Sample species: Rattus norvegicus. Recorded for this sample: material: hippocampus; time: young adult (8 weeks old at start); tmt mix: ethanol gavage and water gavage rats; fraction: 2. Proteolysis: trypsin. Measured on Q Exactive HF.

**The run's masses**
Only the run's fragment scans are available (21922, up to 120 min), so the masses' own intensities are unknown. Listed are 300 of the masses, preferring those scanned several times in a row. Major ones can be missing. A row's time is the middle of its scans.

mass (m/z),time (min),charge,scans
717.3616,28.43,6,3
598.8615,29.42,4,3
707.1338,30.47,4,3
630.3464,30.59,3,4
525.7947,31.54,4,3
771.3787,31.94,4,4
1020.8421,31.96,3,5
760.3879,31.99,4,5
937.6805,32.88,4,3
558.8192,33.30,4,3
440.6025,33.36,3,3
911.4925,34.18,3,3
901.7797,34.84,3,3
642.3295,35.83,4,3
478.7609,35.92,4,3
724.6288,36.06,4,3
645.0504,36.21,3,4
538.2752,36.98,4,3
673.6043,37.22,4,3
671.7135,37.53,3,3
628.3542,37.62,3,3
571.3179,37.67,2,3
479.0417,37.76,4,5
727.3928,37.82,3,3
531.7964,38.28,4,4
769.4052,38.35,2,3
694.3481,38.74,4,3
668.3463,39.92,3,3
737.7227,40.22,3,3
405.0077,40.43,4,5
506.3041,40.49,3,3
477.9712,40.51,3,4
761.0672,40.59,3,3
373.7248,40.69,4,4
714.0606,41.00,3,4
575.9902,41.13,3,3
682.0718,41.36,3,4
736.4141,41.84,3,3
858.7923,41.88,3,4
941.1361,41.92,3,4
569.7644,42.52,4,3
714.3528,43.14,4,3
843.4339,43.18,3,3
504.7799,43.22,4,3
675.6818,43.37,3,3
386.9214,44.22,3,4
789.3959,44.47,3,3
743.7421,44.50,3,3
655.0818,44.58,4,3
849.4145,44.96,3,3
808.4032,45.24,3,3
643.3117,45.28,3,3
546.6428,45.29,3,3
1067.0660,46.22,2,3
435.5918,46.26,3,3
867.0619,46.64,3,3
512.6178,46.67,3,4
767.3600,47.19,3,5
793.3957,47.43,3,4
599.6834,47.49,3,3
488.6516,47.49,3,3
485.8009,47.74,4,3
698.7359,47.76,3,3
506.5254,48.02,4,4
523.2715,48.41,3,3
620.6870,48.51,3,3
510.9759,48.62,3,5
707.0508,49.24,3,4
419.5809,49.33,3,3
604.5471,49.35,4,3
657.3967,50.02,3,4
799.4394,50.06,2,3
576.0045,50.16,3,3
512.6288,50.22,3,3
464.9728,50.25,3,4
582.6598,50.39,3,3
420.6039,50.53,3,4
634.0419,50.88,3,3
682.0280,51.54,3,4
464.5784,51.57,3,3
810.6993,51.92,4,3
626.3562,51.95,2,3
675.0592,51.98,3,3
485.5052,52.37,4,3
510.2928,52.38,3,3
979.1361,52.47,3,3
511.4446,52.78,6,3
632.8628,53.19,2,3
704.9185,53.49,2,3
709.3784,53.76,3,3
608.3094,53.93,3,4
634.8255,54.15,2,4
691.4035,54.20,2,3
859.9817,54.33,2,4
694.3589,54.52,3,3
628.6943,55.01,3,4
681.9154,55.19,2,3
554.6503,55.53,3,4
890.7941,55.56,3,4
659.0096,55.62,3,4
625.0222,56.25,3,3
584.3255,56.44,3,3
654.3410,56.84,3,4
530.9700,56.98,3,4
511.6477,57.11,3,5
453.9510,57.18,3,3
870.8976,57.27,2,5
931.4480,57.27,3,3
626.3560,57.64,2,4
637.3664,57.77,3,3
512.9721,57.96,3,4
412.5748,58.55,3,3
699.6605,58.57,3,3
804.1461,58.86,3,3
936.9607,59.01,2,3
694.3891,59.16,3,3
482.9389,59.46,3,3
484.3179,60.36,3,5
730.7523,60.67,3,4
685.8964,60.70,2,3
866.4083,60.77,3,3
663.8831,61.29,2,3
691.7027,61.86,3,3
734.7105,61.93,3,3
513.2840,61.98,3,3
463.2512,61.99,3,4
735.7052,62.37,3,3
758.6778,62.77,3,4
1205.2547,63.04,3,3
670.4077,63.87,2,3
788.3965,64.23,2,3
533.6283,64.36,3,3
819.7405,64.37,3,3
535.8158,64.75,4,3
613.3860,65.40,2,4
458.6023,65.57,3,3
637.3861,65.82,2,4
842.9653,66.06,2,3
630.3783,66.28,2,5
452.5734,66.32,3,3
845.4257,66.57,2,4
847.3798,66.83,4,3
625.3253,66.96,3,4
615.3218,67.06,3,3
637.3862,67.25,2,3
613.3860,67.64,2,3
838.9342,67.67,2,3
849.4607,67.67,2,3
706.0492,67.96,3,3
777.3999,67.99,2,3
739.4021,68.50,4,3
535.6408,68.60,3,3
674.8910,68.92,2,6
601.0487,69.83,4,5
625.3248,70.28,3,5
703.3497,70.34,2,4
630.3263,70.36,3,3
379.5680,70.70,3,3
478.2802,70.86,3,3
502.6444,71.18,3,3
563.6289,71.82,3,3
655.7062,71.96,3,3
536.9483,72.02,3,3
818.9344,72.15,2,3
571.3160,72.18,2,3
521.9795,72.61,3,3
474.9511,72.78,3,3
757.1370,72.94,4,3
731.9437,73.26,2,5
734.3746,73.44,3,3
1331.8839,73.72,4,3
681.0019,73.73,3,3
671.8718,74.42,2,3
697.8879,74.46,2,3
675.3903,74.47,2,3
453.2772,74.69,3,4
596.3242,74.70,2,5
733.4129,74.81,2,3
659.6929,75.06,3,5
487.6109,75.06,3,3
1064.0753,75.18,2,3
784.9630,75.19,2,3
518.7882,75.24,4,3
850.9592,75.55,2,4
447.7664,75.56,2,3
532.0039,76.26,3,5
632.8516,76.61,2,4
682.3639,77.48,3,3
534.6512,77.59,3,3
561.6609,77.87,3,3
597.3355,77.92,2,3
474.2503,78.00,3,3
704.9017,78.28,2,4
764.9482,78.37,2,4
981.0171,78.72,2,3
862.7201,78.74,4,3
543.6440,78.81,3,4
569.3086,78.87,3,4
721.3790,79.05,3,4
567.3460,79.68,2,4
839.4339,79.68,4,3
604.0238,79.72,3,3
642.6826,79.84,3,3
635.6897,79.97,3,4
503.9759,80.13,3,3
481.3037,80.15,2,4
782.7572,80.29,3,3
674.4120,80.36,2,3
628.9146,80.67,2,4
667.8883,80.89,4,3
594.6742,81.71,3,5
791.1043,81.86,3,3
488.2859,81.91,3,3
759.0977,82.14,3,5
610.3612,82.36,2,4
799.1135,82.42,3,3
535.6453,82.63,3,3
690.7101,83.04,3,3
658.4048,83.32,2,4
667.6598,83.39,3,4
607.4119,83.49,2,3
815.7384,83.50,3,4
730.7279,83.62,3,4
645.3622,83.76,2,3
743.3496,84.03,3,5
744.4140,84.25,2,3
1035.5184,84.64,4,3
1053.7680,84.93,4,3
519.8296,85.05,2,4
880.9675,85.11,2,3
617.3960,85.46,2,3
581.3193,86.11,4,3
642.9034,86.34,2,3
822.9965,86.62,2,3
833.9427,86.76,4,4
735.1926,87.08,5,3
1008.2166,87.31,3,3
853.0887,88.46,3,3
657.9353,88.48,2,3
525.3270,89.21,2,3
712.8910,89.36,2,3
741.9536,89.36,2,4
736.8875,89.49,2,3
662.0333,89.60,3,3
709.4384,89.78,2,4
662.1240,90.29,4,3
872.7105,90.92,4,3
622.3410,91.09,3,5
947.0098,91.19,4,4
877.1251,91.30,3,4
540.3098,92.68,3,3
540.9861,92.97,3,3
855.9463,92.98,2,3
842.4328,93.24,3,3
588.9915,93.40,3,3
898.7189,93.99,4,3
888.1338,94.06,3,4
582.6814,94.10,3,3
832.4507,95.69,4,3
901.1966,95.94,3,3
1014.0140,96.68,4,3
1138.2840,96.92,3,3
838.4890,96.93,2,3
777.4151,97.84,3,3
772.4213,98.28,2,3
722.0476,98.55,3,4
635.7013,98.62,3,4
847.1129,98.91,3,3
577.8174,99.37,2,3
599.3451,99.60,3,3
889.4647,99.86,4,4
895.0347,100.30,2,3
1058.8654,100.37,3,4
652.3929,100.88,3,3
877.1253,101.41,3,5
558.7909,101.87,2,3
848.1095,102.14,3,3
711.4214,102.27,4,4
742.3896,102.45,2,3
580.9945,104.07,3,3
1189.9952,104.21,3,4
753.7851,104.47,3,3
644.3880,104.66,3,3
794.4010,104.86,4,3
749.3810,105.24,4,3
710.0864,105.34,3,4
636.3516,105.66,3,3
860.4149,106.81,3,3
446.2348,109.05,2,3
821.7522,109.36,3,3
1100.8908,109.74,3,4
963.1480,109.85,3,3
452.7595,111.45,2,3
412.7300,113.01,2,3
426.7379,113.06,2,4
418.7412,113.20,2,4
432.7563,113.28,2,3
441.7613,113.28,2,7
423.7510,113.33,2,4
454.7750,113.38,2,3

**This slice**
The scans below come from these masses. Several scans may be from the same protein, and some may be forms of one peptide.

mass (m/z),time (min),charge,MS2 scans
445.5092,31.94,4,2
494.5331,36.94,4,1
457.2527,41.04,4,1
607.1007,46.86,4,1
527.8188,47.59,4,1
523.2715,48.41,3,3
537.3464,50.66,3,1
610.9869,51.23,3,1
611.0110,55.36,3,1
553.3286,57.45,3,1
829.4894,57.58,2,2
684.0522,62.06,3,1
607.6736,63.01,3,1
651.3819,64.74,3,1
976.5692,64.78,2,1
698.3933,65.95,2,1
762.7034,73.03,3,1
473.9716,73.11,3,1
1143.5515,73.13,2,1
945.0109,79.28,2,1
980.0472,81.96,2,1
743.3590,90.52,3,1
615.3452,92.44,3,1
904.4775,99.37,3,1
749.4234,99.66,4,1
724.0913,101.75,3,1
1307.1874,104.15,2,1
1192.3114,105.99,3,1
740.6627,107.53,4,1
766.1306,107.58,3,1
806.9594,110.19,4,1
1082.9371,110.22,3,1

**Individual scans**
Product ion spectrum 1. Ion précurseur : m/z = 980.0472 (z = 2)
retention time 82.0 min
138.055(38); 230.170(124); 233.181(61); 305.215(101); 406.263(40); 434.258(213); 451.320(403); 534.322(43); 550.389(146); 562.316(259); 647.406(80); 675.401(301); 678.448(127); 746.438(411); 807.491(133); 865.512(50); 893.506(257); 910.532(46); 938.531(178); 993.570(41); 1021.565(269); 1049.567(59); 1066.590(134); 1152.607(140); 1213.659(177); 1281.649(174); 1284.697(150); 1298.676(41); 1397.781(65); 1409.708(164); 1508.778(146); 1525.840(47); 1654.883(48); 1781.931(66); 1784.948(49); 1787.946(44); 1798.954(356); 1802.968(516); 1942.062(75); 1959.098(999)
Annotated peaks:
mz,ion
451.320,y1 +K(+304.21)
550.389,y2 +V
678.448,y3 +Q
807.491,y4 +E
938.531,y5 +M
1066.590,y6 +Q
1213.659,y7 +F
1284.697,y8 +A
1397.781,y9 +L
1525.840,y10 +Q
434.258,b1 +(+304.21)-E
562.316,b2 +Q
675.401,b3 +L
746.438,b4 +A
893.506,b5 +F
1021.565,b6 +Q
1152.607,b7 +M
1281.649,b8 +E
1409.708,b9 +Q
1508.778,b10 +V
1049.567,y6-17
406.263,a1
534.322,a2
647.406,a3
865.512,a5
993.570,a6
1959.098,p
305.215,tag ion
What it could be:
1. (+304.21)-EQLAFQMEQVK(+304.21) [0.99]
From: Huntingtin-interacting protein 1-related protein (Hip1r, Q99PW9)

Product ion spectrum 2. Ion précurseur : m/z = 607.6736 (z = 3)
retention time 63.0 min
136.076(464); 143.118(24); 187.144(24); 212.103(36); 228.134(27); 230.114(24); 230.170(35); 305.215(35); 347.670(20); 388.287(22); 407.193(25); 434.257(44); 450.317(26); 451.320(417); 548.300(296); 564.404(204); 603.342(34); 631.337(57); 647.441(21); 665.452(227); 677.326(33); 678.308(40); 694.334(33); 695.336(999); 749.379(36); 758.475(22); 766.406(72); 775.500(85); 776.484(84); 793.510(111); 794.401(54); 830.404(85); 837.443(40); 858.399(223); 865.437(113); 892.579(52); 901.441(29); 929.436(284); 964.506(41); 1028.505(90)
Annotated peaks:
mz,ion
451.320,y1 +K(+304.21)
564.404,y2 +L
665.452,y3 +T
793.510,y4 +Q
892.579,y5 +V
434.257,b1 +(+304.21)-E
548.300,b2 +N
695.336,b3 +M(+15.99)
858.399,b4 +Y
929.436,b5 +A
1028.505,b6 +V
647.441,y3-18
775.500,y4-18
776.484,y4-17
631.337,b3-64
677.326,b3-18
678.308,b3-17
794.401,b4-64
865.437,b5-64
964.506,b6-64
830.404,a4
901.441,a5
212.103,int(QT-18)
228.134,int(VQ)
230.114,int(QT)
136.076,imm. Y
305.215,tag ion
What it could be:
1. (+304.21)-ENM(+15.99)YAVQTLK(+304.21) [0.99]
From: Epsin-1 (Epn1, O88339)

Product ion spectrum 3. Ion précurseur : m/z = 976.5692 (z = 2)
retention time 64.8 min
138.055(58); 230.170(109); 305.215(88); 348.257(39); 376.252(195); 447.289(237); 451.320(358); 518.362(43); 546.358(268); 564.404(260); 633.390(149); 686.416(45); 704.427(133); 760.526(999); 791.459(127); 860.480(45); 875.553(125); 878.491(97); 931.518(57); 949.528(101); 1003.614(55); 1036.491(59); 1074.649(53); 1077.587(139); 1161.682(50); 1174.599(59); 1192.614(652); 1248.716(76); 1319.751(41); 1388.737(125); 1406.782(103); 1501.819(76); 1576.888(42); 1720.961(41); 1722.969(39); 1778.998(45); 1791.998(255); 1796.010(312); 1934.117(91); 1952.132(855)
Annotated peaks:
mz,ion
451.320,y1 +K(+304.21)
564.404,y2 +L
760.526,y4 +PV
875.553,y5 +D
1003.614,y6 +Q
1074.649,y7 +A
1161.682,y8 +S
1248.716,y9 +S
1319.751,y10 +A
1406.782,y11 +S
1576.888,y13 +AV
376.252,b1 +(+304.21)-A
447.289,b2 +A
546.358,b3 +V
633.390,b4 +S
704.427,b5 +A
791.459,b6 +S
878.491,b7 +S
949.528,b8 +A
1077.587,b9 +Q
1192.614,b10 +D
1388.737,b12 +PV
1501.819,b13 +L
686.416,b5-18
860.480,b7-18
931.518,b8-18
1174.599,b10-18
348.257,a1
518.362,a3
1952.132,p
305.215,tag ion
What it could be:
1. (+304.21)-AAVSASSAQDPVLK(+304.21) [0.99]
From: Distal membrane arm assembly component 1 (Dmac1, A0ABK0L7U9)

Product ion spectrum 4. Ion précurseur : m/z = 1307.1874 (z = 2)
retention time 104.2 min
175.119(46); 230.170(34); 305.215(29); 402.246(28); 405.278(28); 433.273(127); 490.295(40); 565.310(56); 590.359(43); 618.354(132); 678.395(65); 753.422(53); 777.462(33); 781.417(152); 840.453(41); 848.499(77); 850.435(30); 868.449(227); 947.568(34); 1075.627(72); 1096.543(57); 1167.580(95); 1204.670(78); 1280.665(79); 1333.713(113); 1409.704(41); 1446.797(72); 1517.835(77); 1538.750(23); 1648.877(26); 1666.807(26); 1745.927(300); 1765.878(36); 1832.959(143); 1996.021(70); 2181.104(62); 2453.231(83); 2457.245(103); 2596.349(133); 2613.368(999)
Annotated peaks:
mz,ion
175.119,y1 +R
402.246,y4 +AGV
565.310,y5 +Y
678.395,y6 +I
777.462,y7 +V
848.499,y8 +A
947.568,y9 +V
1075.627,y10 +Q
1204.670,y11 +E
1333.713,y12 +E
1446.797,y13 +I
1517.835,y14 +A
1648.877,y15 +M
1745.927,y16 +P
1832.959,y17 +S
1996.021,y18 +Y
2181.104,y20 +GQ
433.273,b1 +(+304.21)-Q
490.295,b2 +G
618.354,b3 +Q
781.417,b4 +Y
868.449,b5 +S
1096.543,b7 +PM
1167.580,b8 +A
1280.665,b9 +I
1409.704,b10 +E
1538.750,b11 +E
1666.807,b12 +Q
1765.878,b13 +V
850.435,b5-18
405.278,a1
590.359,a3
753.422,a4
840.453,a5
2613.368,p
305.215,tag ion
What it could be:
1. (+304.21)-QGQYSPMAIEEQVAVIYAGVR [0.99]
From: ATP synthase F(1) complex subunit alpha, mitochondrial (Atp5f1a, P15999)

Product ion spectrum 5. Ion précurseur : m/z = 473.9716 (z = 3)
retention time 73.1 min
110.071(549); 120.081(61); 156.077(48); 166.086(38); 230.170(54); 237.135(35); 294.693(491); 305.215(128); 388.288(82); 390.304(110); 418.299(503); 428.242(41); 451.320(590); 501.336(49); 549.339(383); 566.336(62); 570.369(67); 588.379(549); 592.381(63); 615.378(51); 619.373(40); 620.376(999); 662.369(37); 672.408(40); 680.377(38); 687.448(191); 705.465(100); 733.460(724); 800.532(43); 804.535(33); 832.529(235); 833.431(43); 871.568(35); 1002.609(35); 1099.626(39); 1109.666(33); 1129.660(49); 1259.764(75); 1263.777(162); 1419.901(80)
Annotated peaks:
mz,ion
451.320,y1 +K(+304.21)
588.379,y2 +H
294.693,y2^2
687.448,y3 +V
800.532,y4 +L
871.568,y5 +A
1002.609,y6 +M
418.299,b1 +(+304.21)-L
549.339,b2 +M
620.376,b3 +A
733.460,b4 +L
832.529,b5 +V
570.369,y2-18
390.304,a1
592.381,a3
705.465,a4
804.535,a5
1419.901,p
237.135,int(VH)
110.071,imm. H
305.215,tag ion
What it could be:
1. (+304.21)-LMALVHK(+304.21) [0.99]
From: Xaa-Pro aminopeptidase 3 (Xpnpep3, B5DEQ3)

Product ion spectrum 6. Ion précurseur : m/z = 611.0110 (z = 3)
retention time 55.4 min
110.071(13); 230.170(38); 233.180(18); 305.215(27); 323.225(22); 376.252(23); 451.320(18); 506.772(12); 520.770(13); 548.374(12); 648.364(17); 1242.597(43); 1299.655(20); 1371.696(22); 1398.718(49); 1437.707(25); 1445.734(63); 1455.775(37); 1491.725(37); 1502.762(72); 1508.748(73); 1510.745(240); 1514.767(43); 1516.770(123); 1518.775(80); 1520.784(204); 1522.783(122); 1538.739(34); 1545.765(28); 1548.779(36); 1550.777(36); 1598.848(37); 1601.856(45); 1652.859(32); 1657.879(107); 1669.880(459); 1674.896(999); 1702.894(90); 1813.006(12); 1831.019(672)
Annotated peaks:
mz,ion
451.320,y1 +K(+304.21)
548.374,y2 +P
1455.775,y11
376.252,b1 +(+304.21)-A
648.364,b4 +TGN
1831.019,p
305.215,tag ion
What it could be:
1. (+304.21)-ATGNLQEVSGPK(+304.21) and a sodium ion in place of a proton (+21.982 Da), position not fixed by the fragments [0.40]
From: Oxidation resistance protein 1 (Oxr1, A0A0G2K7Y2), if the peptide is right

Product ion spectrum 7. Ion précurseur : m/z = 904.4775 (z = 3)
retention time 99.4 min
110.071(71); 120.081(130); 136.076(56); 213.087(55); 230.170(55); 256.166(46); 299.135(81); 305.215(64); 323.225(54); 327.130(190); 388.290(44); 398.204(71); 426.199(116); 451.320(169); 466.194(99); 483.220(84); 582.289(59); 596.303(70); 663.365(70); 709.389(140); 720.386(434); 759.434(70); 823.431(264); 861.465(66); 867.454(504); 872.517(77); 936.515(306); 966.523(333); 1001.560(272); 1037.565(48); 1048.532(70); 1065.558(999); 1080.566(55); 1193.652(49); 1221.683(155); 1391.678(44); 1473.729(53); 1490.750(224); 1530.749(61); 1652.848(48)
Annotated peaks:
mz,ion
451.320,y1 +K(+304.21)
663.365,y3 +N(-17.03)D
720.386,y4 +G
867.454,y5 +F
966.523,y6 +V
1221.683,y9 +GVV
596.303,b3 +(+304.21)-GM(+15.99)S
709.389,b4 +L
823.431,b5 +N
936.515,b6 +L
1065.558,b7 +E
1391.678,b10 +PDN
1490.750,b11 +V
759.434,b5-64
872.517,b6-64
1001.560,b7-64
1048.532,b7-17
1473.729,b11-17
1530.749,b12-17
1037.565,a7
213.087,int(PD)
256.166,int(VGV)
327.130,int(PDN)
426.199,int(PDNV)
483.220,int(PDNVG)
582.289,int(PDNVGV)
120.081,imm. F
305.215,tag ion
What it could be:
1. (+304.21)-GM(+15.99)SLNLEPDNVGVVVFGN(-17.03)DK(+304.21) [0.70]
From: ATP synthase F(1) complex subunit alpha, mitochondrial (Atp5f1a, P15999), if the peptide is right

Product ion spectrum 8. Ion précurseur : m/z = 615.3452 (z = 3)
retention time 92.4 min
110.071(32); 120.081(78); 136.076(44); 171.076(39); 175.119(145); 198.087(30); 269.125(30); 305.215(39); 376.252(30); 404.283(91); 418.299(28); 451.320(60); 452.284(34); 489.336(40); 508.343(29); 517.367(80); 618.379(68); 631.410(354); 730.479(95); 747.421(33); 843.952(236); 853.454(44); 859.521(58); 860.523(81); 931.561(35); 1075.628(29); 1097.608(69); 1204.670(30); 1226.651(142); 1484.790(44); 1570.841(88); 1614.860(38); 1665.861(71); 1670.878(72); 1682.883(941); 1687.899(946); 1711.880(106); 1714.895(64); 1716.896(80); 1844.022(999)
Annotated peaks:
mz,ion
175.119,y1 +R
1075.628,y10
1226.651,y11 +E(+21.98)
376.252,b1 +(+304.21)-A
489.336,b2 +I
618.379,b3 +E
1570.841,b12
1844.022,p
136.076,imm. Y
305.215,tag ion
What it could be:
1. (+304.21)-AIEEQVAVIYAGVR with a sodium ion in place of a proton (+21.982 Da) (unlocalised) [0.40]
From: ATP synthase F(1) complex subunit alpha, mitochondrial (Atp5f1a, P15999), if the peptide is right

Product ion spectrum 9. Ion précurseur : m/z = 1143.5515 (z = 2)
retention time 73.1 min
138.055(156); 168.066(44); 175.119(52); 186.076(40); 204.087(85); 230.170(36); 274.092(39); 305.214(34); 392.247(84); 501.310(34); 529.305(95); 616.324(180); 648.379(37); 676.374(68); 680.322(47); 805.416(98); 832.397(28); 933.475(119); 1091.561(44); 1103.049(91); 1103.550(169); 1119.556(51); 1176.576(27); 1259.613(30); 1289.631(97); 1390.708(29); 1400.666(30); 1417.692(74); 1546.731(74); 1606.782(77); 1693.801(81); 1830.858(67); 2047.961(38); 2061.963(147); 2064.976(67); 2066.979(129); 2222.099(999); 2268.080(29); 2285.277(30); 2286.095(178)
Annotated peaks:
mz,ion
175.119,y1 +R
680.322,y5
392.247,b1 +(+304.21)-S
529.305,b2 +H
676.374,b3 +F
805.416,b4 +E
933.475,b5 +Q
1119.556,b6 +W
1176.576,b7 +G
1390.708,b9 +TL
1606.782,b11 +TD
616.324,y5-64
832.397,y7-64
1103.550,y10-64
1289.631,y11-64
1417.692,y12-64
1546.731,y13-64
1693.801,y14-64
1830.858,y15-64
1259.613,b8-18
501.310,a2
648.379,a3
1091.561,a6
2286.095,p
305.214,tag ion
What it could be:
1. (+304.21)-SHFEQWGTLTDC(+57.02)VVM(+15.99)R [0.99]
From: Heterogeneous nuclear ribonucleoprotein A1 (Hnrnpa1, P04256)

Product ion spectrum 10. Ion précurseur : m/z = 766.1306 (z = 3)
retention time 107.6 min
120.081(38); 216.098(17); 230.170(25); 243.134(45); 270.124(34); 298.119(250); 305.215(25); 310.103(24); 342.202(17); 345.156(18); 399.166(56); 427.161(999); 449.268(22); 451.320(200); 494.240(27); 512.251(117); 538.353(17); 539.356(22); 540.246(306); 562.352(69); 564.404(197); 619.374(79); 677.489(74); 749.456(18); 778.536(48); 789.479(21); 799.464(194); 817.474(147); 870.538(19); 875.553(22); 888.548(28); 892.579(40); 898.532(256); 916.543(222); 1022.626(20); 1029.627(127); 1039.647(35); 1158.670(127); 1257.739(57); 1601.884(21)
Annotated peaks:
mz,ion
451.320,y1 +K(+304.21)
564.404,y2 +L
677.489,y3 +L
778.536,y4 +T
892.579,y5 +N
1039.647,y6 +F
449.268,b2 +(+304.21)-GS
562.352,b3 +I
619.374,b4 +G
817.474,b6 +PT
916.543,b7 +V
1029.627,b8 +L
1158.670,b9 +E
1257.739,b10 +V
875.553,y5-17
1022.626,y6-17
799.464,b6-18
898.532,b7-18
1601.884,b13-18
789.479,a6
888.548,a7
216.098,int(NT)
243.134,int(LE)
342.202,int(VLE)
120.081,imm. F
305.215,tag ion
What it could be:
1. (+304.21)-GSIGPTVLEVFNTLLK(+304.21) [0.99]
From: EFR3 homolog A (Efr3a, A0ABK0LXL3)

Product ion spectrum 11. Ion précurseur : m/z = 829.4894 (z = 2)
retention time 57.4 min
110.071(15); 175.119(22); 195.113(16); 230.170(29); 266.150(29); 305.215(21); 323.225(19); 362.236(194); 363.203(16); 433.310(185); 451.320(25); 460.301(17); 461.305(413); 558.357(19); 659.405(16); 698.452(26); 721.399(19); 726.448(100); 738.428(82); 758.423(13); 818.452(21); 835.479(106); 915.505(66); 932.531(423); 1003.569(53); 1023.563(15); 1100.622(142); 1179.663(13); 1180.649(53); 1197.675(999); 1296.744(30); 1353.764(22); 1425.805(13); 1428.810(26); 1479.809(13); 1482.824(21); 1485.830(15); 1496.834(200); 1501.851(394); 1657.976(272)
Annotated peaks:
mz,ion
175.119,y1 +R
738.428,y7
835.479,y8 +P
932.531,y9 +P
1003.569,y10 +A
1100.622,y11 +P
1197.675,y12 +P
1296.744,y13 +V
362.236,b1 +(+304.21)-G
461.305,b2 +V
558.357,b3 +P
726.448,b5 +PA
721.399,y7-17
818.452,y8-17
915.505,y9-17
1180.649,y12-17
433.310,a2
698.452,a5
1657.976,p
195.113,int(PP)
266.150,int(PPA)
363.203,int(PPAP)
305.215,tag ion
What it could be:
1. (+304.21)-GVPPAPPPPAAVQR [0.99]
From: Potassium/sodium hyperpolarization-activated cyclic nucleotide-gated channel 1 (Hcn1, Q9JKB0)

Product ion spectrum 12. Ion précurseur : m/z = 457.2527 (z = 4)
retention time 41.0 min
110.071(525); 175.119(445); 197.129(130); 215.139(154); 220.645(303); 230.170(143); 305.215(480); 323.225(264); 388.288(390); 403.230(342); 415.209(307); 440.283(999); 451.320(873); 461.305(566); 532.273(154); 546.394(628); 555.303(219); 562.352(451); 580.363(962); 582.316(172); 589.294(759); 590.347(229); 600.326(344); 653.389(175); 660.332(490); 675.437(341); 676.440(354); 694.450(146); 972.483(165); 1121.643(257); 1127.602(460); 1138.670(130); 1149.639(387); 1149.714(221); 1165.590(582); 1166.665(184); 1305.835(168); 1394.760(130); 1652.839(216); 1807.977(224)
Annotated peaks:
mz,ion
175.119,y1 +R
403.230,y3 +VE
532.273,y4 +E
589.294,y5 +G
660.332,y6 +A
1166.665,b7
1149.639,b7-17
1138.670,a7
305.215,tag ion
What it could be:
1. (+304.21)-QFRPAVYAGEVER [0.90]
From: Uridine diphosphate glucose pyrophosphatase NUDT14 (Nudt14, D4A1D4)

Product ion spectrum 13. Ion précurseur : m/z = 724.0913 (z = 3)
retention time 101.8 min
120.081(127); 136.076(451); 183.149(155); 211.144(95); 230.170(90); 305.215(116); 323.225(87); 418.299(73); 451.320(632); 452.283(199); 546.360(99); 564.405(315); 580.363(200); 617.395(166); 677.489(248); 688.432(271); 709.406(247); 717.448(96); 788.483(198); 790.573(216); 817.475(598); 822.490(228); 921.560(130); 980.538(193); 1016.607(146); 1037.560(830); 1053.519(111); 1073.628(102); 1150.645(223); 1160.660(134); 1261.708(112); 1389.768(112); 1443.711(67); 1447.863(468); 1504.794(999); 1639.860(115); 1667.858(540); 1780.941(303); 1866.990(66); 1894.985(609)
Annotated peaks:
mz,ion
451.320,y1 +K(+304.21)
580.363,y2 +E
709.406,y3 +E
822.490,y4 +L
921.560,y5 +V
418.299,b1 +(+304.21)-I
546.360,b2 +Q
617.395,b3 +A
688.432,b4 +A
817.475,b5 +E
980.538,b6 +Y
1037.560,b7 +G
1150.645,b8 +L
136.076,imm. Y
305.215,tag ion
What it could be:
1. (+304.21)-IQAAEYGLVVLEEK(+304.21) [0.99]
From: BICD cargo adaptor 1 (Bicd1, A0A8I5ZKI9)

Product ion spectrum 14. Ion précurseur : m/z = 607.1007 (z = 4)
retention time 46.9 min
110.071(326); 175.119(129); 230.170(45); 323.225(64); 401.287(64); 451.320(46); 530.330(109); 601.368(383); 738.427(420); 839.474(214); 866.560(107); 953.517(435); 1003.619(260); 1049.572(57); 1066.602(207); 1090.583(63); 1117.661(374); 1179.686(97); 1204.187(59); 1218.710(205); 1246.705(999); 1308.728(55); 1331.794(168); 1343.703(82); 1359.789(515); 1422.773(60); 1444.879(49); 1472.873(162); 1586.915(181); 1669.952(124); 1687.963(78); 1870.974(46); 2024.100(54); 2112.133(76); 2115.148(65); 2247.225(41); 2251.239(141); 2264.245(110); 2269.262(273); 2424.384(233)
Annotated peaks:
mz,ion
175.119,y1 +R
401.287,y3 +LL
530.330,y4 +E
601.368,y5 +A
738.427,y6 +H
839.474,y7 +T
953.517,y8 +N
1066.602,y9 +I
1179.686,y10 +L
1308.728,y11 +E
1422.773,y12 +N
866.560,b2 +(+304.21)-EK(+304.21)
1003.619,b3 +H
1117.661,b4 +N
1246.705,b5 +E
1359.789,b6 +L
1472.873,b7 +I
1586.915,b8 +N
1687.963,b9 +T
1049.572,y9-17
1669.952,b9-18
1218.710,a5
1331.794,a6
1444.879,a7
110.071,imm. H
What it could be:
1. (+304.21)-EK(+304.21)HNELINTHAELLR [0.99]
From: Huntingtin-interacting protein 1-related protein (Hip1r, Q99PW9)

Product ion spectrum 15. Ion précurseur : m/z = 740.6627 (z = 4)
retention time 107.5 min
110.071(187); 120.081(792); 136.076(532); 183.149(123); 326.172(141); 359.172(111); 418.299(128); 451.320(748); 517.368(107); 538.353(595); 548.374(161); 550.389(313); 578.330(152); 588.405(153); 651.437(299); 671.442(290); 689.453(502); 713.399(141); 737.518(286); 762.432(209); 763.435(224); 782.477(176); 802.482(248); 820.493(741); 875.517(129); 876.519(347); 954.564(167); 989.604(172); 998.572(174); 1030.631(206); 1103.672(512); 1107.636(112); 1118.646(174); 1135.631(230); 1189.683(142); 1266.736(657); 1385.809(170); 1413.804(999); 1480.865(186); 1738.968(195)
Annotated peaks:
mz,ion
451.320,y1 +K(+304.21)
538.353,y2 +S
651.437,y3 +L
782.477,y4 +M
954.564,y6 +TA
418.299,b1 +(+304.21)-L
517.368,b2 +V
588.405,b3 +A
689.453,b4 +T
820.493,b5 +M
1030.631,b7 +PL
671.442,b4-18
802.482,b5-18
359.172,int(PNF)
120.081,imm. F
What it could be:
1. (+304.21)-LVATMPLFANADPNFVTAMLSK(+304.21) [0.99]
From: Potassium/sodium hyperpolarization-activated cyclic nucleotide-gated channel 1 (Hcn1, Q9JKB0)

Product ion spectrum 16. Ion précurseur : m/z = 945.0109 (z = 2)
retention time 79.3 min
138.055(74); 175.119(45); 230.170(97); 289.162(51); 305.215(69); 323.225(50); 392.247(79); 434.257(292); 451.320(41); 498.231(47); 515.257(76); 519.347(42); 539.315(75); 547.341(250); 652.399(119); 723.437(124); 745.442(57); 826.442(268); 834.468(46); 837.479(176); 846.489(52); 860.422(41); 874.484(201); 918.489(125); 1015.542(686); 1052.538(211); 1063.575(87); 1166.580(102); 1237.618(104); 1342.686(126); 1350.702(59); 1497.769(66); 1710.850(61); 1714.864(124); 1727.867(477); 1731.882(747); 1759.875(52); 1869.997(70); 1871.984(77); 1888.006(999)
Annotated peaks:
mz,ion
175.119,y1 +R
289.162,y2 +N
515.257,y4 +PE
826.442,y7 +PLT
1052.538,y9 +PE
1166.580,y10 +N
1237.618,y11 +A
1350.702,y12 +L
1497.769,y13 +F
392.247,b1 +(+304.21)-S
539.315,b2 +F
652.399,b3 +L
723.437,b4 +A
837.479,b5 +N
1063.575,b7 +PE
498.231,y4-17
305.215,tag ion
What it could be:
1. (+304.21)-SFLANPEPLTPENR [0.99]
From: Double zinc ribbon and ankyrin repeat-containing protein 1 (Dzank1, D4A039)

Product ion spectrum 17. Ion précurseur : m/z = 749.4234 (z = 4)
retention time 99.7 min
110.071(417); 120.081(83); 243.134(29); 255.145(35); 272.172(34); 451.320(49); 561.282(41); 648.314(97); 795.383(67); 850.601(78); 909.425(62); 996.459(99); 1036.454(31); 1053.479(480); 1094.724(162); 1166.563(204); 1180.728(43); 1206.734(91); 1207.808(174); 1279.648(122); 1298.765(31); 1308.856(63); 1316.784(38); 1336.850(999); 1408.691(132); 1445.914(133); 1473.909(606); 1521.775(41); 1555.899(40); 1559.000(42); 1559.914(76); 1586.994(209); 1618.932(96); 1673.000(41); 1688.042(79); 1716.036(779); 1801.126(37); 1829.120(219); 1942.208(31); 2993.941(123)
Annotated peaks:
mz,ion
272.172,y2 +PR
561.282,y5 +SAM
648.314,y6 +S
795.383,y7 +F
909.425,y8 +N
996.459,y9 +S
1053.479,y10 +G
1166.563,y11 +I
1279.648,y12 +L
1408.691,y13 +E
1521.775,y14 +L
850.601,b2 +(+304.21)-K(+304.21)L
1094.724,b4 +PF
1207.808,b5 +L
1336.850,b6 +E
1473.909,b7 +H
1586.994,b8 +L
1716.036,b9 +E
1829.120,b10 +L
1942.208,b11 +I
255.145,y2-17
1036.454,y10-17
1308.856,a6
1445.914,a7
1559.000,a8
1688.042,a9
1801.126,a10
243.134,int(LE)
110.071,imm. H
120.081,imm. F
What it could be:
1. (+304.21)-K(+304.21)LPFLEHLELIGSNFSSAMPR [0.99]
From: F-box and leucine-rich repeat protein 18 (Fbxl18, D3ZU50)

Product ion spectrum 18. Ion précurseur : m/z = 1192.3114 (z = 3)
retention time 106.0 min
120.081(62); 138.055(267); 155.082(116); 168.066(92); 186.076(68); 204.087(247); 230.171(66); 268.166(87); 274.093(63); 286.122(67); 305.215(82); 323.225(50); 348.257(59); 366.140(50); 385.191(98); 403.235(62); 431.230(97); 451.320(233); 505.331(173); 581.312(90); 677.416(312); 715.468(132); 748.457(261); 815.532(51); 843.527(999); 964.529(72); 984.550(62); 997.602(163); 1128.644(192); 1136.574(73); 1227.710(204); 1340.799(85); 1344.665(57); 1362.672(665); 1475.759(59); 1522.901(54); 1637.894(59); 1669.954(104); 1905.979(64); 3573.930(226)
Annotated peaks:
mz,ion
451.320,y1 +K(+304.21)
677.416,y3 +PE
748.457,y4 +A
964.529,y6 +TD
1136.574,y8 +GD
1362.672,y10 +PE
1475.759,y11 +I
1905.979,y15
505.331,b2 +(+304.21)-SL
715.468,b4 +PL
843.527,b5 +Q
997.602,b7 +PG
1128.644,b8 +M
1227.710,b9 +V
1340.799,b10 +I
1669.954,b13 +TVE
1344.665,y10-18
1522.901,b12-18
815.532,a5
155.082,int(PG)
268.166,int(PGI)
286.122,int(PGM)
385.191,int(PGMV)
431.230,int(PGIY)
305.215,tag ion
What it could be:
1. (+304.21)-SLPLQPGMVITVEPGIYIPEGDTDAPEK(+304.21) [0.99]
From: Xaa-Pro aminopeptidase 3 (Xpnpep3, B5DEQ3)

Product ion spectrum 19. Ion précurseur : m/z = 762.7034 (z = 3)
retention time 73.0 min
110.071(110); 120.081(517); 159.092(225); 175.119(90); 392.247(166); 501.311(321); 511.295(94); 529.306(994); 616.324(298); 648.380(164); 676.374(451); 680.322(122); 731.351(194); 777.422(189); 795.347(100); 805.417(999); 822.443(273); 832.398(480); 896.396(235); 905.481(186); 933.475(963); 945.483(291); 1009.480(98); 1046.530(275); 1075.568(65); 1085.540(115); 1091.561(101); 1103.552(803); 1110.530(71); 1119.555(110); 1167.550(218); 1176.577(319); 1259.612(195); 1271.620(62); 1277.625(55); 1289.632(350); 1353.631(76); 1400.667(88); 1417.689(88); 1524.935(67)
The same neutral mass as scan 9, in a different charge state and at about the same time. The peaks in common include that scan's b2, b3, b4, b5, b6, b7, y1 and y5.
Annotated peaks:
mz,ion
175.119,y1 +R
680.322,y5
795.347,y6 +D
896.396,y7 +T
1009.480,y8 +L
1110.530,y9 +T
1167.550,y10 +G
1353.631,y11 +W
392.247,b1 +(+304.21)-S
529.306,b2 +H
676.374,b3 +F
805.417,b4 +E
933.475,b5 +Q
1119.555,b6 +W
1176.577,b7 +G
1277.625,b8 +T
616.324,y5-64
731.351,y6-64
832.398,y7-64
945.483,y8-64
1046.530,y9-64
1103.552,y10-64
1289.632,y11-64
1417.689,y12-64
511.295,b2-18
1259.612,b8-18
501.311,a2
648.380,a3
777.422,a4
905.481,a5
1091.561,a6
110.071,imm. H
120.081,imm. F
159.092,imm. W
What it could be:
1. (+304.21)-SHFEQWGTLTDC(+57.02)VVM(+15.99)R [0.99]
From: Heterogeneous nuclear ribonucleoprotein A1 (Hnrnpa1, P04256)

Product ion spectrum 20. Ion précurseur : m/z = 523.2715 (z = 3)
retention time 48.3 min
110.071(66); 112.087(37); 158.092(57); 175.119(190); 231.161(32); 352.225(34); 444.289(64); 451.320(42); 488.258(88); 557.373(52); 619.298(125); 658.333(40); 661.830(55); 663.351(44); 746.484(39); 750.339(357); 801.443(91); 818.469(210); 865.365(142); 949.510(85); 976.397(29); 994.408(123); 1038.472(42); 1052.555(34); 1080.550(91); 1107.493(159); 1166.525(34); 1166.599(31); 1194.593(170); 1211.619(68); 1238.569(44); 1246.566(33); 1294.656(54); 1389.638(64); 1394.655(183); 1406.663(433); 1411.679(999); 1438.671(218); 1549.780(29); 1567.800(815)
Annotated peaks:
mz,ion
175.119,y1 +R
488.258,y4 +NQA
619.298,y5 +M
750.339,y6 +M
865.365,y7 +D
994.408,y8 +E
1107.493,y9 +I
231.161,b1^2 +(+304.21)-R
352.225,b3^2 +IE
818.469,b4 +D
949.510,b5 +M
1080.550,b6 +M
1194.593,b7 +N
661.830,b8^2 +Q
158.092,y1-17
976.397,y8-18
557.373,b2-17
801.443,b4-17
1052.555,a6
1166.599,a7
1567.800,p
112.087,imm. R-17
What it could be:
1. (+304.21)-RIEDMMNQAR [0.99]
From: Huntingtin-interacting protein 1-related protein (Hip1r, Q99PW9)

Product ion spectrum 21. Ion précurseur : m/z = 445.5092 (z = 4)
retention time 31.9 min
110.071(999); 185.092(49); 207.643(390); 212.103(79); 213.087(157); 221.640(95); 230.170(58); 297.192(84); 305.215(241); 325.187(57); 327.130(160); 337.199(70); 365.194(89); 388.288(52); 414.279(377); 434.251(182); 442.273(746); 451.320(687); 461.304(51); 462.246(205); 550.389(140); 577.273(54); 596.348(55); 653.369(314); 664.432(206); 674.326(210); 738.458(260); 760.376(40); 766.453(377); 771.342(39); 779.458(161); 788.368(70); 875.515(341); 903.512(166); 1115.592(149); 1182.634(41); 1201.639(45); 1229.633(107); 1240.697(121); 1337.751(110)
Annotated peaks:
mz,ion
451.320,y1 +K(+304.21)
550.389,y2 +V
664.432,y3 +N
779.458,y4 +D
1240.697,y9
1337.751,y10 +P
442.273,b1 +(+304.21)-H
221.640,b1^2
596.348,b3 +PG
653.369,b4 +G
766.453,b5 +L
903.512,b6 +H
1115.592,b8 +PD
1229.633,b9 +N
414.279,a1
738.458,a5
875.515,a6
1201.639,a9
185.092,int(PD-28)
212.103,int(PGG)
213.087,int(PD)
325.187,int(PGGL)
327.130,int(PDN)
365.194,int(GGLH)
462.246,int(PGGLH)
110.071,imm. H
305.215,tag ion
What it could be:
1. (+304.21)-HPGGLHPDNVK(+304.21) [0.99]
From: Cyclin-dependent kinase 14 (Cdk14, A0A8I6A7V5)

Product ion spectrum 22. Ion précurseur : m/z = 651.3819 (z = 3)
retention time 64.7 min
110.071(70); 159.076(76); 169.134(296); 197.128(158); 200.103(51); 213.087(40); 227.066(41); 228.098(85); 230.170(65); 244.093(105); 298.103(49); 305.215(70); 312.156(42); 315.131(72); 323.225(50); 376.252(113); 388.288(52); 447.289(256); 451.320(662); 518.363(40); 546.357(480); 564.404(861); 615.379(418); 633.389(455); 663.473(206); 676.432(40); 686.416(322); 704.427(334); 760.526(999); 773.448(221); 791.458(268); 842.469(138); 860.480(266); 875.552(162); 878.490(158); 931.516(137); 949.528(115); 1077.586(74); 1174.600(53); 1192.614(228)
Same neutral mass as scan 3, at another charge and at about the same time. Shared peaks include scan 3's b7, b8, b9, b10, y1, y2, y4 and y5.
Annotated peaks:
mz,ion
451.320,y1 +K(+304.21)
564.404,y2 +L
663.473,y3 +V
760.526,y4 +P
875.552,y5 +D
376.252,b1 +(+304.21)-A
447.289,b2 +A
546.357,b3 +V
633.389,b4 +S
704.427,b5 +A
791.458,b6 +S
878.490,b7 +S
949.528,b8 +A
1077.586,b9 +Q
1192.614,b10 +D
615.379,b4-18
686.416,b5-18
773.448,b6-18
860.480,b7-18
931.516,b8-18
1174.600,b10-18
518.363,a3
676.432,a5
159.076,int(SA)
169.134,int(PV-28)
197.128,int(PV)
200.103,int(AQ)
213.087,int(DP)
244.093,int(QD)
312.156,int(DPV)
315.131,int(AQD)
305.215,tag ion
What it could be:
1. (+304.21)-AAVSASSAQDPVLK(+304.21) [0.99]
From: Distal membrane arm assembly component 1 (Dmac1, A0ABK0L7U9)

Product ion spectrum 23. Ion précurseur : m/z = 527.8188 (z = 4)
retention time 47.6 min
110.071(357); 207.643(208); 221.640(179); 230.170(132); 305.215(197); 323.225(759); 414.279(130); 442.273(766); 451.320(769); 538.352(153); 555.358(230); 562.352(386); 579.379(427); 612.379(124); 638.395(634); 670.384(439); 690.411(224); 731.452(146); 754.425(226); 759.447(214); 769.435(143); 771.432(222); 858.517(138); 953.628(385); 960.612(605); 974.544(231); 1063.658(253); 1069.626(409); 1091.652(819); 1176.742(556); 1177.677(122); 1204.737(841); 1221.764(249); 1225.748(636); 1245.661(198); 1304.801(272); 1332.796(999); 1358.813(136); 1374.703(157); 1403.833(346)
Annotated peaks:
mz,ion
451.320,y1 +K(+304.21)
442.273,b1 +(+304.21)-H
221.640,b1^2
555.358,b2 +L
670.384,b3 +D
771.432,b4 +T
414.279,a1
110.071,imm. H
305.215,tag ion
What it could be:
1. (+304.21)-HLDTIPEDK(+304.21)K(+304.21) [0.99]
From: Cyclin-dependent kinase 14 (Cdk14, A0A8I6A7V5)

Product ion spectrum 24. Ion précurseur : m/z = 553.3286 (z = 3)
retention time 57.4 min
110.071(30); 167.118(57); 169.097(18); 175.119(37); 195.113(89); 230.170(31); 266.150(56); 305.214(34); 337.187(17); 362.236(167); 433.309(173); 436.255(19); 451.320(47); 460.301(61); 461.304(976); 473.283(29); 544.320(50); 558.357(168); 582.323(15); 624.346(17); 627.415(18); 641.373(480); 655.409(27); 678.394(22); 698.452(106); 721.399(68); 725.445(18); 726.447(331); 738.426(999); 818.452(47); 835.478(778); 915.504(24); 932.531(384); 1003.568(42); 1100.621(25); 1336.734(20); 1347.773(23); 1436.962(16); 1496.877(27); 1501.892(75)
The same neutral mass as scan 11, at another charge and at about the same time. Shared peaks include scan 11's b3, b5, y1, y7, y8, y9, y10 and y11.
Annotated peaks:
mz,ion
175.119,y1 +R
473.283,y4 +AVQ
544.320,y5 +A
641.373,y6 +P
738.426,y7 +P
835.478,y8 +P
932.531,y9 +P
1003.568,y10 +A
1100.621,y11 +P
362.236,b1 +(+304.21)-G
461.304,b2 +V
558.357,b3 +P
655.409,b4 +P
726.447,b5 +A
624.346,y6-17
721.399,y7-17
818.452,y8-17
915.504,y9-17
433.309,a2
627.415,a4
698.452,a5
167.118,int(PP-28)
169.097,int(PA)
195.113,int(PP)
266.150,int(PPA)
337.187,int(PPAA)
436.255,int(PPAAV)
305.214,tag ion
What it could be:
1. (+304.21)-GVPPAPPPPAAVQR [0.99]
From: Potassium/sodium hyperpolarization-activated cyclic nucleotide-gated channel 1 (Hcn1, Q9JKB0)

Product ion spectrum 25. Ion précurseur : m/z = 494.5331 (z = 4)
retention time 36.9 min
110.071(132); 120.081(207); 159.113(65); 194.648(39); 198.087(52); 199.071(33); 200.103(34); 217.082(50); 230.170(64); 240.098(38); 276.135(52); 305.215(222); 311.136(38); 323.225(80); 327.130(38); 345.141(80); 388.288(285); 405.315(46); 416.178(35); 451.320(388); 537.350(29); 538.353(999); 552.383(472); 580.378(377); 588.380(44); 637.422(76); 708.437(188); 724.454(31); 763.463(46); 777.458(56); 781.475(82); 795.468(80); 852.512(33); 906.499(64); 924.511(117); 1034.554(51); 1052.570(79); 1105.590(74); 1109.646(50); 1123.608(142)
Annotated peaks:
mz,ion
451.320,y1 +K(+304.21)
538.353,y2 +S
637.422,y3 +V
724.454,y4 +S
781.475,y5 +G
852.512,y6 +A
580.378,b2 +K(+304.21)F
708.437,b3 +Q
795.468,b4 +S
924.511,b5 +E
1052.570,b6 +Q
1123.608,b7 +A
763.463,y5-18
777.458,b4-18
906.499,b5-18
1034.554,b6-18
1105.590,b7-18
405.315,a1
552.383,a2
199.071,int(SE-18)
200.103,int(QA)
217.082,int(SE)
276.135,int(FQ)
327.130,int(QSE-18)
345.141,int(QSE)
416.178,int(SEQA)
120.081,imm. F
305.215,tag ion
What it could be:
1. K(+304.21)FQSEQAAGSVSK(+304.21) [0.98]
From: Mitochondrial fission 1 protein (Fis1, P84817)

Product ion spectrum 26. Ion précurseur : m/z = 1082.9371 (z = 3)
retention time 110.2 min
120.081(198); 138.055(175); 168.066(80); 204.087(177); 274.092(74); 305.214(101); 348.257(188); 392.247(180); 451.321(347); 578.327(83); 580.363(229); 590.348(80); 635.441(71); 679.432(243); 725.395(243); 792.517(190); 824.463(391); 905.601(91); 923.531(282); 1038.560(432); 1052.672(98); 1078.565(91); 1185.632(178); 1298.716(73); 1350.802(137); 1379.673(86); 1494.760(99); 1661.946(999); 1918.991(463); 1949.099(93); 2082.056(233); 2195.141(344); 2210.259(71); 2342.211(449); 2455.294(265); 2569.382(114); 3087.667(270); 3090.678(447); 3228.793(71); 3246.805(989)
Annotated peaks:
mz,ion
451.321,y1 +K(+304.21)
580.363,y2 +E
679.432,y3 +V
792.517,y4 +I
905.601,y5 +L
1052.672,y6 +F
1661.946,y11
1949.099,y14 +SSI
392.247,b1 +(+304.21)-S
578.327,b2 +W
725.395,b3 +F
824.463,b4 +V
923.531,b5 +V
1038.560,b6 +D
1185.632,b7 +F
1298.716,b8 +I
1918.991,b14
2082.056,b15 +Y
2195.141,b16 +I
2342.211,b17 +F
2455.294,b18 +L
3246.805,p
120.081,imm. F
305.214,tag ion
What it could be:
1. (+304.21)-SWFVVDFISSIPVDYIFLIVEK(+304.21) and a sodium ion in place of a proton (+21.982 Da), position not fixed by the fragments [0.90]
From: Potassium/sodium hyperpolarization-activated cyclic nucleotide-gated channel 1 (Hcn1, Q9JKB0)

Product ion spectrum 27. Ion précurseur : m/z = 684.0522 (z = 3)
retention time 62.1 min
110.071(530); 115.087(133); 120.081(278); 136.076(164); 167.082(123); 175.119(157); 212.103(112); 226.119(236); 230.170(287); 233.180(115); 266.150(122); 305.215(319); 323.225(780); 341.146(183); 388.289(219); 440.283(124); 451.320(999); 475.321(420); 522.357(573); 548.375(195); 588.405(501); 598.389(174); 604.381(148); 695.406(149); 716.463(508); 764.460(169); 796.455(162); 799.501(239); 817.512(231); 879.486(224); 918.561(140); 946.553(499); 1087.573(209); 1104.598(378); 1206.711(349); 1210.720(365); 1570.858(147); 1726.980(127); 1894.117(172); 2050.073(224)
Annotated peaks:
mz,ion
451.320,y1 +K(+304.21)
522.357,y2 +A
764.460,y4 +NQ
879.486,y5 +N(+0.98)
1104.598,y7 +PQ
475.321,b2 +(+304.21)-GL
588.405,b3 +L
716.463,b4 +Q
817.512,b5 +T
946.553,b6 +E
1087.573,y7-17
799.501,b5-18
918.561,a6
226.119,int(PQ)
341.146,int(PQN(+0.98))
305.215,tag ion
What it could be:
1. (+304.21)-GLLQTEPQN(+0.98)NQAK(+304.21) [0.98]
From: Mitochondrial fission 1 protein (Fis1, P84817)

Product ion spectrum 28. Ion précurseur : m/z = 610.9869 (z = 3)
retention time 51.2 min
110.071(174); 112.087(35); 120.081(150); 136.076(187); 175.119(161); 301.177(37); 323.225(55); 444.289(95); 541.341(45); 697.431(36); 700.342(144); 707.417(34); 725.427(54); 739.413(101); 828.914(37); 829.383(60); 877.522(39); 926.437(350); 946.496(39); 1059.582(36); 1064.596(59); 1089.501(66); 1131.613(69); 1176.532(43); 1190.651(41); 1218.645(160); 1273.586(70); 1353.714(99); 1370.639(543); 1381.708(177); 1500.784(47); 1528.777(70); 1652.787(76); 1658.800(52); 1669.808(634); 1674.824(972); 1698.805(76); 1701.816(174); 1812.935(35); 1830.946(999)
Annotated peaks:
mz,ion
175.119,y1 +R
700.342,y5
829.383,y6 +E
926.437,y7 +P
1089.501,y8 +Y
1176.532,y9 +S
1273.586,y10 +P
1370.639,y11 +P
1131.613,b7
1218.645,b8 +S
1381.708,b9 +Y
1528.777,b10 +F
828.914,b11^2 +Q
541.341,b2-17
725.427,b4-17
1190.651,a8
1353.714,a9
1500.784,a10
1830.946,p
112.087,imm. R-17
120.081,imm. F
136.076,imm. Y
What it could be:
1. (+304.21)-RPPSYPESYFQR [0.99]
From: WASH complex subunit 5 (Washc5, A0A8I6AFP0)

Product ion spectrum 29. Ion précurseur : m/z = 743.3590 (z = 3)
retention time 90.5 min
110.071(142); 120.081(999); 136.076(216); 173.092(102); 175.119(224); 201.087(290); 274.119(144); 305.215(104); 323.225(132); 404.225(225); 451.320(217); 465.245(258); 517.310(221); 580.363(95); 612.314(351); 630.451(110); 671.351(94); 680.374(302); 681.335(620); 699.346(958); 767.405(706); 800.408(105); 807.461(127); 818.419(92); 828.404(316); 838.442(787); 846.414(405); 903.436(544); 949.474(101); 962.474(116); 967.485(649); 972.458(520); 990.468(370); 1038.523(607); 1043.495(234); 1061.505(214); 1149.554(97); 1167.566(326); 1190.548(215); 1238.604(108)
Annotated peaks:
mz,ion
175.119,y1 +R
404.225,y3 +TQ
517.310,y4 +L
680.374,y5 +Y
767.405,y6 +S
838.442,y7 +A
967.485,y8 +E
1038.523,y9 +A
1167.566,y10 +E
1238.604,y11 +A
465.245,b1 +(+304.21)-C(+57.02)
612.314,b2 +F
699.346,b3 +S
846.414,b4 +F
903.436,b5 +G
990.468,b6 +S
1061.505,b7 +A
1190.548,b8 +E
949.474,y8-18
1149.554,y10-18
681.335,b3-18
828.404,b4-18
972.458,b6-18
1043.495,b7-18
671.351,a3
818.419,a4
962.474,a6
173.092,int(AE-28)
201.087,int(AE)
120.081,imm. F
136.076,imm. Y
305.215,tag ion
What it could be:
1. (+304.21)-C(+57.02)FSFGSAEAEASYLTQR [0.99]
From: Transmembrane protein 151A (Tmem151a, M0RAG0)

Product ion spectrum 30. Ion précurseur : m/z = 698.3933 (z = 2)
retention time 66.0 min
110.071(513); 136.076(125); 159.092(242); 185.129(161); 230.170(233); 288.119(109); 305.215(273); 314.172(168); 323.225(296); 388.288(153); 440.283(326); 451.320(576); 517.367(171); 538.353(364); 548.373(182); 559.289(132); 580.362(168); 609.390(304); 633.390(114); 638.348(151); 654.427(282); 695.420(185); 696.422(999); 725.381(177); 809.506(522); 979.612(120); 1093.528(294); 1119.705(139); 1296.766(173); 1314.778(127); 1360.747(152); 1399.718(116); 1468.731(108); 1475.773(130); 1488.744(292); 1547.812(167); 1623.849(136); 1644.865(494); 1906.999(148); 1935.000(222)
Annotated peaks:
mz,ion
451.320,y1 +K(+304.21)
538.353,y2 +S
609.390,y3 +A
696.422,y4 +S
809.506,y5 +I
979.612,y7 +GL
288.119,int(TEG)
159.092,imm. W
305.215,tag ion
What it could be:
1. WTEGLISASK(+304.21) [0.99]
From: Huntingtin-interacting protein 1-related protein (Hip1r, Q99PW9)

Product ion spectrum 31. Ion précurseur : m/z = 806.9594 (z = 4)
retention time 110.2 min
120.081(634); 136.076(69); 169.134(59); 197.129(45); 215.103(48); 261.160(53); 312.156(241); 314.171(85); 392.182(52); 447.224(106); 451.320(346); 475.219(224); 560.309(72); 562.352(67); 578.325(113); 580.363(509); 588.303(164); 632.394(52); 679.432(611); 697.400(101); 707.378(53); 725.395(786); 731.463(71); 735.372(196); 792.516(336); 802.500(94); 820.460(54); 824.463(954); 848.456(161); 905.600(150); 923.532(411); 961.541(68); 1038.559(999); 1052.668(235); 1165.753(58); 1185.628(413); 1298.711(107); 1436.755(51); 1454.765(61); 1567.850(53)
Relative to scan 26, the neutral mass is about 21.98 Da lighter. Shared peaks include scan 26's b7, b8, y1, y2, y3, y4, y5 and y6.
Annotated peaks:
mz,ion
451.320,y1 +K(+304.21)
580.363,y2 +E
679.432,y3 +V
792.516,y4 +I
905.600,y5 +L
1052.668,y6 +F
1165.753,y7 +I
578.325,b2 +(+304.21)-SW
725.395,b3 +F
824.463,b4 +V
923.532,b5 +V
1038.559,b6 +D
1185.628,b7 +F
1298.711,b8 +I
562.352,y2-18
707.378,b3-18
1454.765,b10-18
1567.850,b11-18
697.400,a3
169.134,int(PV-28)
197.129,int(PV)
215.103,int(VD)
261.160,int(FI)
312.156,int(PVD)
314.171,int(VVD)
392.182,int(DYI)
475.219,int(PVDY)
588.303,int(PVDYI)
735.372,int(PVDYIF)
120.081,imm. F
136.076,imm. Y
What it could be:
1. (+304.21)-SWFVVDFISSIPVDYIFLIVEK(+304.21) [0.99]
From: Potassium/sodium hyperpolarization-activated cyclic nucleotide-gated channel 1 (Hcn1, Q9JKB0)

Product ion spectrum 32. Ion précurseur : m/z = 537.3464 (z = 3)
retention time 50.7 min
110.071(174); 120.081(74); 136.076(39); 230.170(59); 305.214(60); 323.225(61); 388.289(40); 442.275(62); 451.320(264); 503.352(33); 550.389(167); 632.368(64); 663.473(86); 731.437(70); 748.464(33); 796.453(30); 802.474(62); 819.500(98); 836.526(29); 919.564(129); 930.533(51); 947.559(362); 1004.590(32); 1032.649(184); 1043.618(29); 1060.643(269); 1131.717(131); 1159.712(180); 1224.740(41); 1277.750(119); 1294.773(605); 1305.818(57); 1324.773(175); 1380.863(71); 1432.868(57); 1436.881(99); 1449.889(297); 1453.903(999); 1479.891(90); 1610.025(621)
Annotated peaks:
mz,ion
451.320,y1 +K(+304.21)
550.389,y2 +V
663.473,y3 +L
748.464,b4
819.500,b5 +A
947.559,b6 +Q
1060.643,b7 +L
1159.712,b8 +V
632.368,b3-17
731.437,b4-17
802.474,b5-17
930.533,b6-17
1043.618,b7-17
919.564,a6
1032.649,a7
1131.717,a8
1610.025,p
305.214,tag ion
What it could be:
1. (+304.21)-RSTVAQLVK(+304.21) [0.99]
From: ATP synthase F(1) complex subunit alpha, mitochondrial (Atp5f1a, P15999)

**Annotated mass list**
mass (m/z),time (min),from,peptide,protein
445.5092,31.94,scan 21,(+304.21)-HPGGLHPDNVK(+304.21),Cdk14
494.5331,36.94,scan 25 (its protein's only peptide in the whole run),K(+304.21)FQSEQAAGSVSK(+304.21),Fis1 (rests on one peptide)
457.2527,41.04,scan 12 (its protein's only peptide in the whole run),(+304.21)-QFRPAVYAGEVER,Nudt14 (rests on one peptide)
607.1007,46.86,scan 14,(+304.21)-EK(+304.21)HNELINTHAELLR,Hip1r
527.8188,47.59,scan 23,(+304.21)-HLDTIPEDK(+304.21)K(+304.21),Cdk14
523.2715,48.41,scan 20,(+304.21)-RIEDMMNQAR,Hip1r
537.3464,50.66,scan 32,(+304.21)-RSTVAQLVK(+304.21),Atp5f1a
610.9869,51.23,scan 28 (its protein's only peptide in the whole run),(+304.21)-RPPSYPESYFQR,Washc5 (rests on one peptide)
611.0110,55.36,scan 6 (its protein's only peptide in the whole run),"(+304.21)-ATGNLQEVSGPK(+304.21), carrying a sodium ion in place of a proton (+21.982 Da) at an undetermined site (only a guess)","Oxr1, if the peptide is right (rests on one peptide)"
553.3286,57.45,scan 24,(+304.21)-GVPPAPPPPAAVQR,Hcn1
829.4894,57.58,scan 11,(+304.21)-GVPPAPPPPAAVQR,Hcn1
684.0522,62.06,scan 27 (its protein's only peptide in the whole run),(+304.21)-GLLQTEPQN(+0.98)NQAK(+304.21),Fis1 (rests on one peptide)
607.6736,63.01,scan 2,(+304.21)-ENM(+15.99)YAVQTLK(+304.21),Epn1
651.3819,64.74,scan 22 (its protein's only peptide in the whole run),(+304.21)-AAVSASSAQDPVLK(+304.21),Dmac1 (rests on one peptide)
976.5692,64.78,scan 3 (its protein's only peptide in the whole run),(+304.21)-AAVSASSAQDPVLK(+304.21),Dmac1 (rests on one peptide)
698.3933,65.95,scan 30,WTEGLISASK(+304.21),Hip1r
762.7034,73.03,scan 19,(+304.21)-SHFEQWGTLTDC(+57.02)VVM(+15.99)R,Hnrnpa1
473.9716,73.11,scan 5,(+304.21)-LMALVHK(+304.21),Xpnpep3
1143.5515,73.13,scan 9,(+304.21)-SHFEQWGTLTDC(+57.02)VVM(+15.99)R,Hnrnpa1
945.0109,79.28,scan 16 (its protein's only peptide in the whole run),(+304.21)-SFLANPEPLTPENR,Dzank1 (rests on one peptide)
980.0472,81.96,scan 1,(+304.21)-EQLAFQMEQVK(+304.21),Hip1r
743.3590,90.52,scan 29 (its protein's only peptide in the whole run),(+304.21)-C(+57.02)FSFGSAEAEASYLTQR,Tmem151a (rests on one peptide)
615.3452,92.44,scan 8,(+304.21)-AIEEQVAVIYAGVR with a sodium ion in place of a proton (+21.982 Da); the site is not settled (only a guess),"Atp5f1a, if the peptide is right"
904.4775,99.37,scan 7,(+304.21)-GM(+15.99)SLNLEPDNVGVVVFGN(-17.03)DK(+304.21) (uncertain),"Atp5f1a, if the peptide is right"
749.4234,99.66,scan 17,(+304.21)-K(+304.21)LPFLEHLELIGSNFSSAMPR,Fbxl18
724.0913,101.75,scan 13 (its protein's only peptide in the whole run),(+304.21)-IQAAEYGLVVLEEK(+304.21),Bicd1 (rests on one peptide)
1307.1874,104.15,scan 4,(+304.21)-QGQYSPMAIEEQVAVIYAGVR,Atp5f1a
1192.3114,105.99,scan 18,(+304.21)-SLPLQPGMVITVEPGIYIPEGDTDAPEK(+304.21),Xpnpep3
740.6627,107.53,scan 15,(+304.21)-LVATMPLFANADPNFVTAMLSK(+304.21),Hcn1
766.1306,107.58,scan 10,(+304.21)-GSIGPTVLEVFNTLLK(+304.21),Efr3a
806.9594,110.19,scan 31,(+304.21)-SWFVVDFISSIPVDYIFLIVEK(+304.21),Hcn1
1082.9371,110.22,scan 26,(+304.21)-SWFVVDFISSIPVDYIFLIVEK(+304.21) + a sodium ion in place of a proton (+21.982 Da) (site open),Hcn1

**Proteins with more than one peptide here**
- Scans 1, 14, 20 and 30: 4 peptides of Huntingtin-interacting protein 1-related protein (Hip1r, Q99PW9). These scans cover residues 465-479, 502-512, 811-820 and 879-888 of its 1079 residues.
- Scans 4 and 32: 2 peptides of ATP synthase F(1) complex subunit alpha, mitochondrial (Atp5f1a, P15999). These scans cover residues 253-261 and 473-493 of its 553 residues. Scans 7 and 8 may belong here too.
- Scans 5 and 18: 2 peptides of Xaa-Pro aminopeptidase 3 (Xpnpep3, B5DEQ3). These scans cover residues 79-85 and 438-465 of its 506 residues.
- Scans 11, 15, 24, 26 and 31: 3 peptides of Potassium/sodium hyperpolarization-activated cyclic nucleotide-gated channel 1 (Hcn1, Q9JKB0). These scans cover residues 209-230, 458-479 and 868-881 of its 902 residues.
- Scans 21 and 23: 2 peptides of Cyclin-dependent kinase 14 (Cdk14, A0A8I6A7V5). These scans cover residues 69-78 and 232-242 of its 477 residues.
- Scans 25 and 27: 2 peptides of Mitochondrial fission 1 protein (Fis1, P84817). These scans cover residues 20-32 and 96-108 of its 152 residues.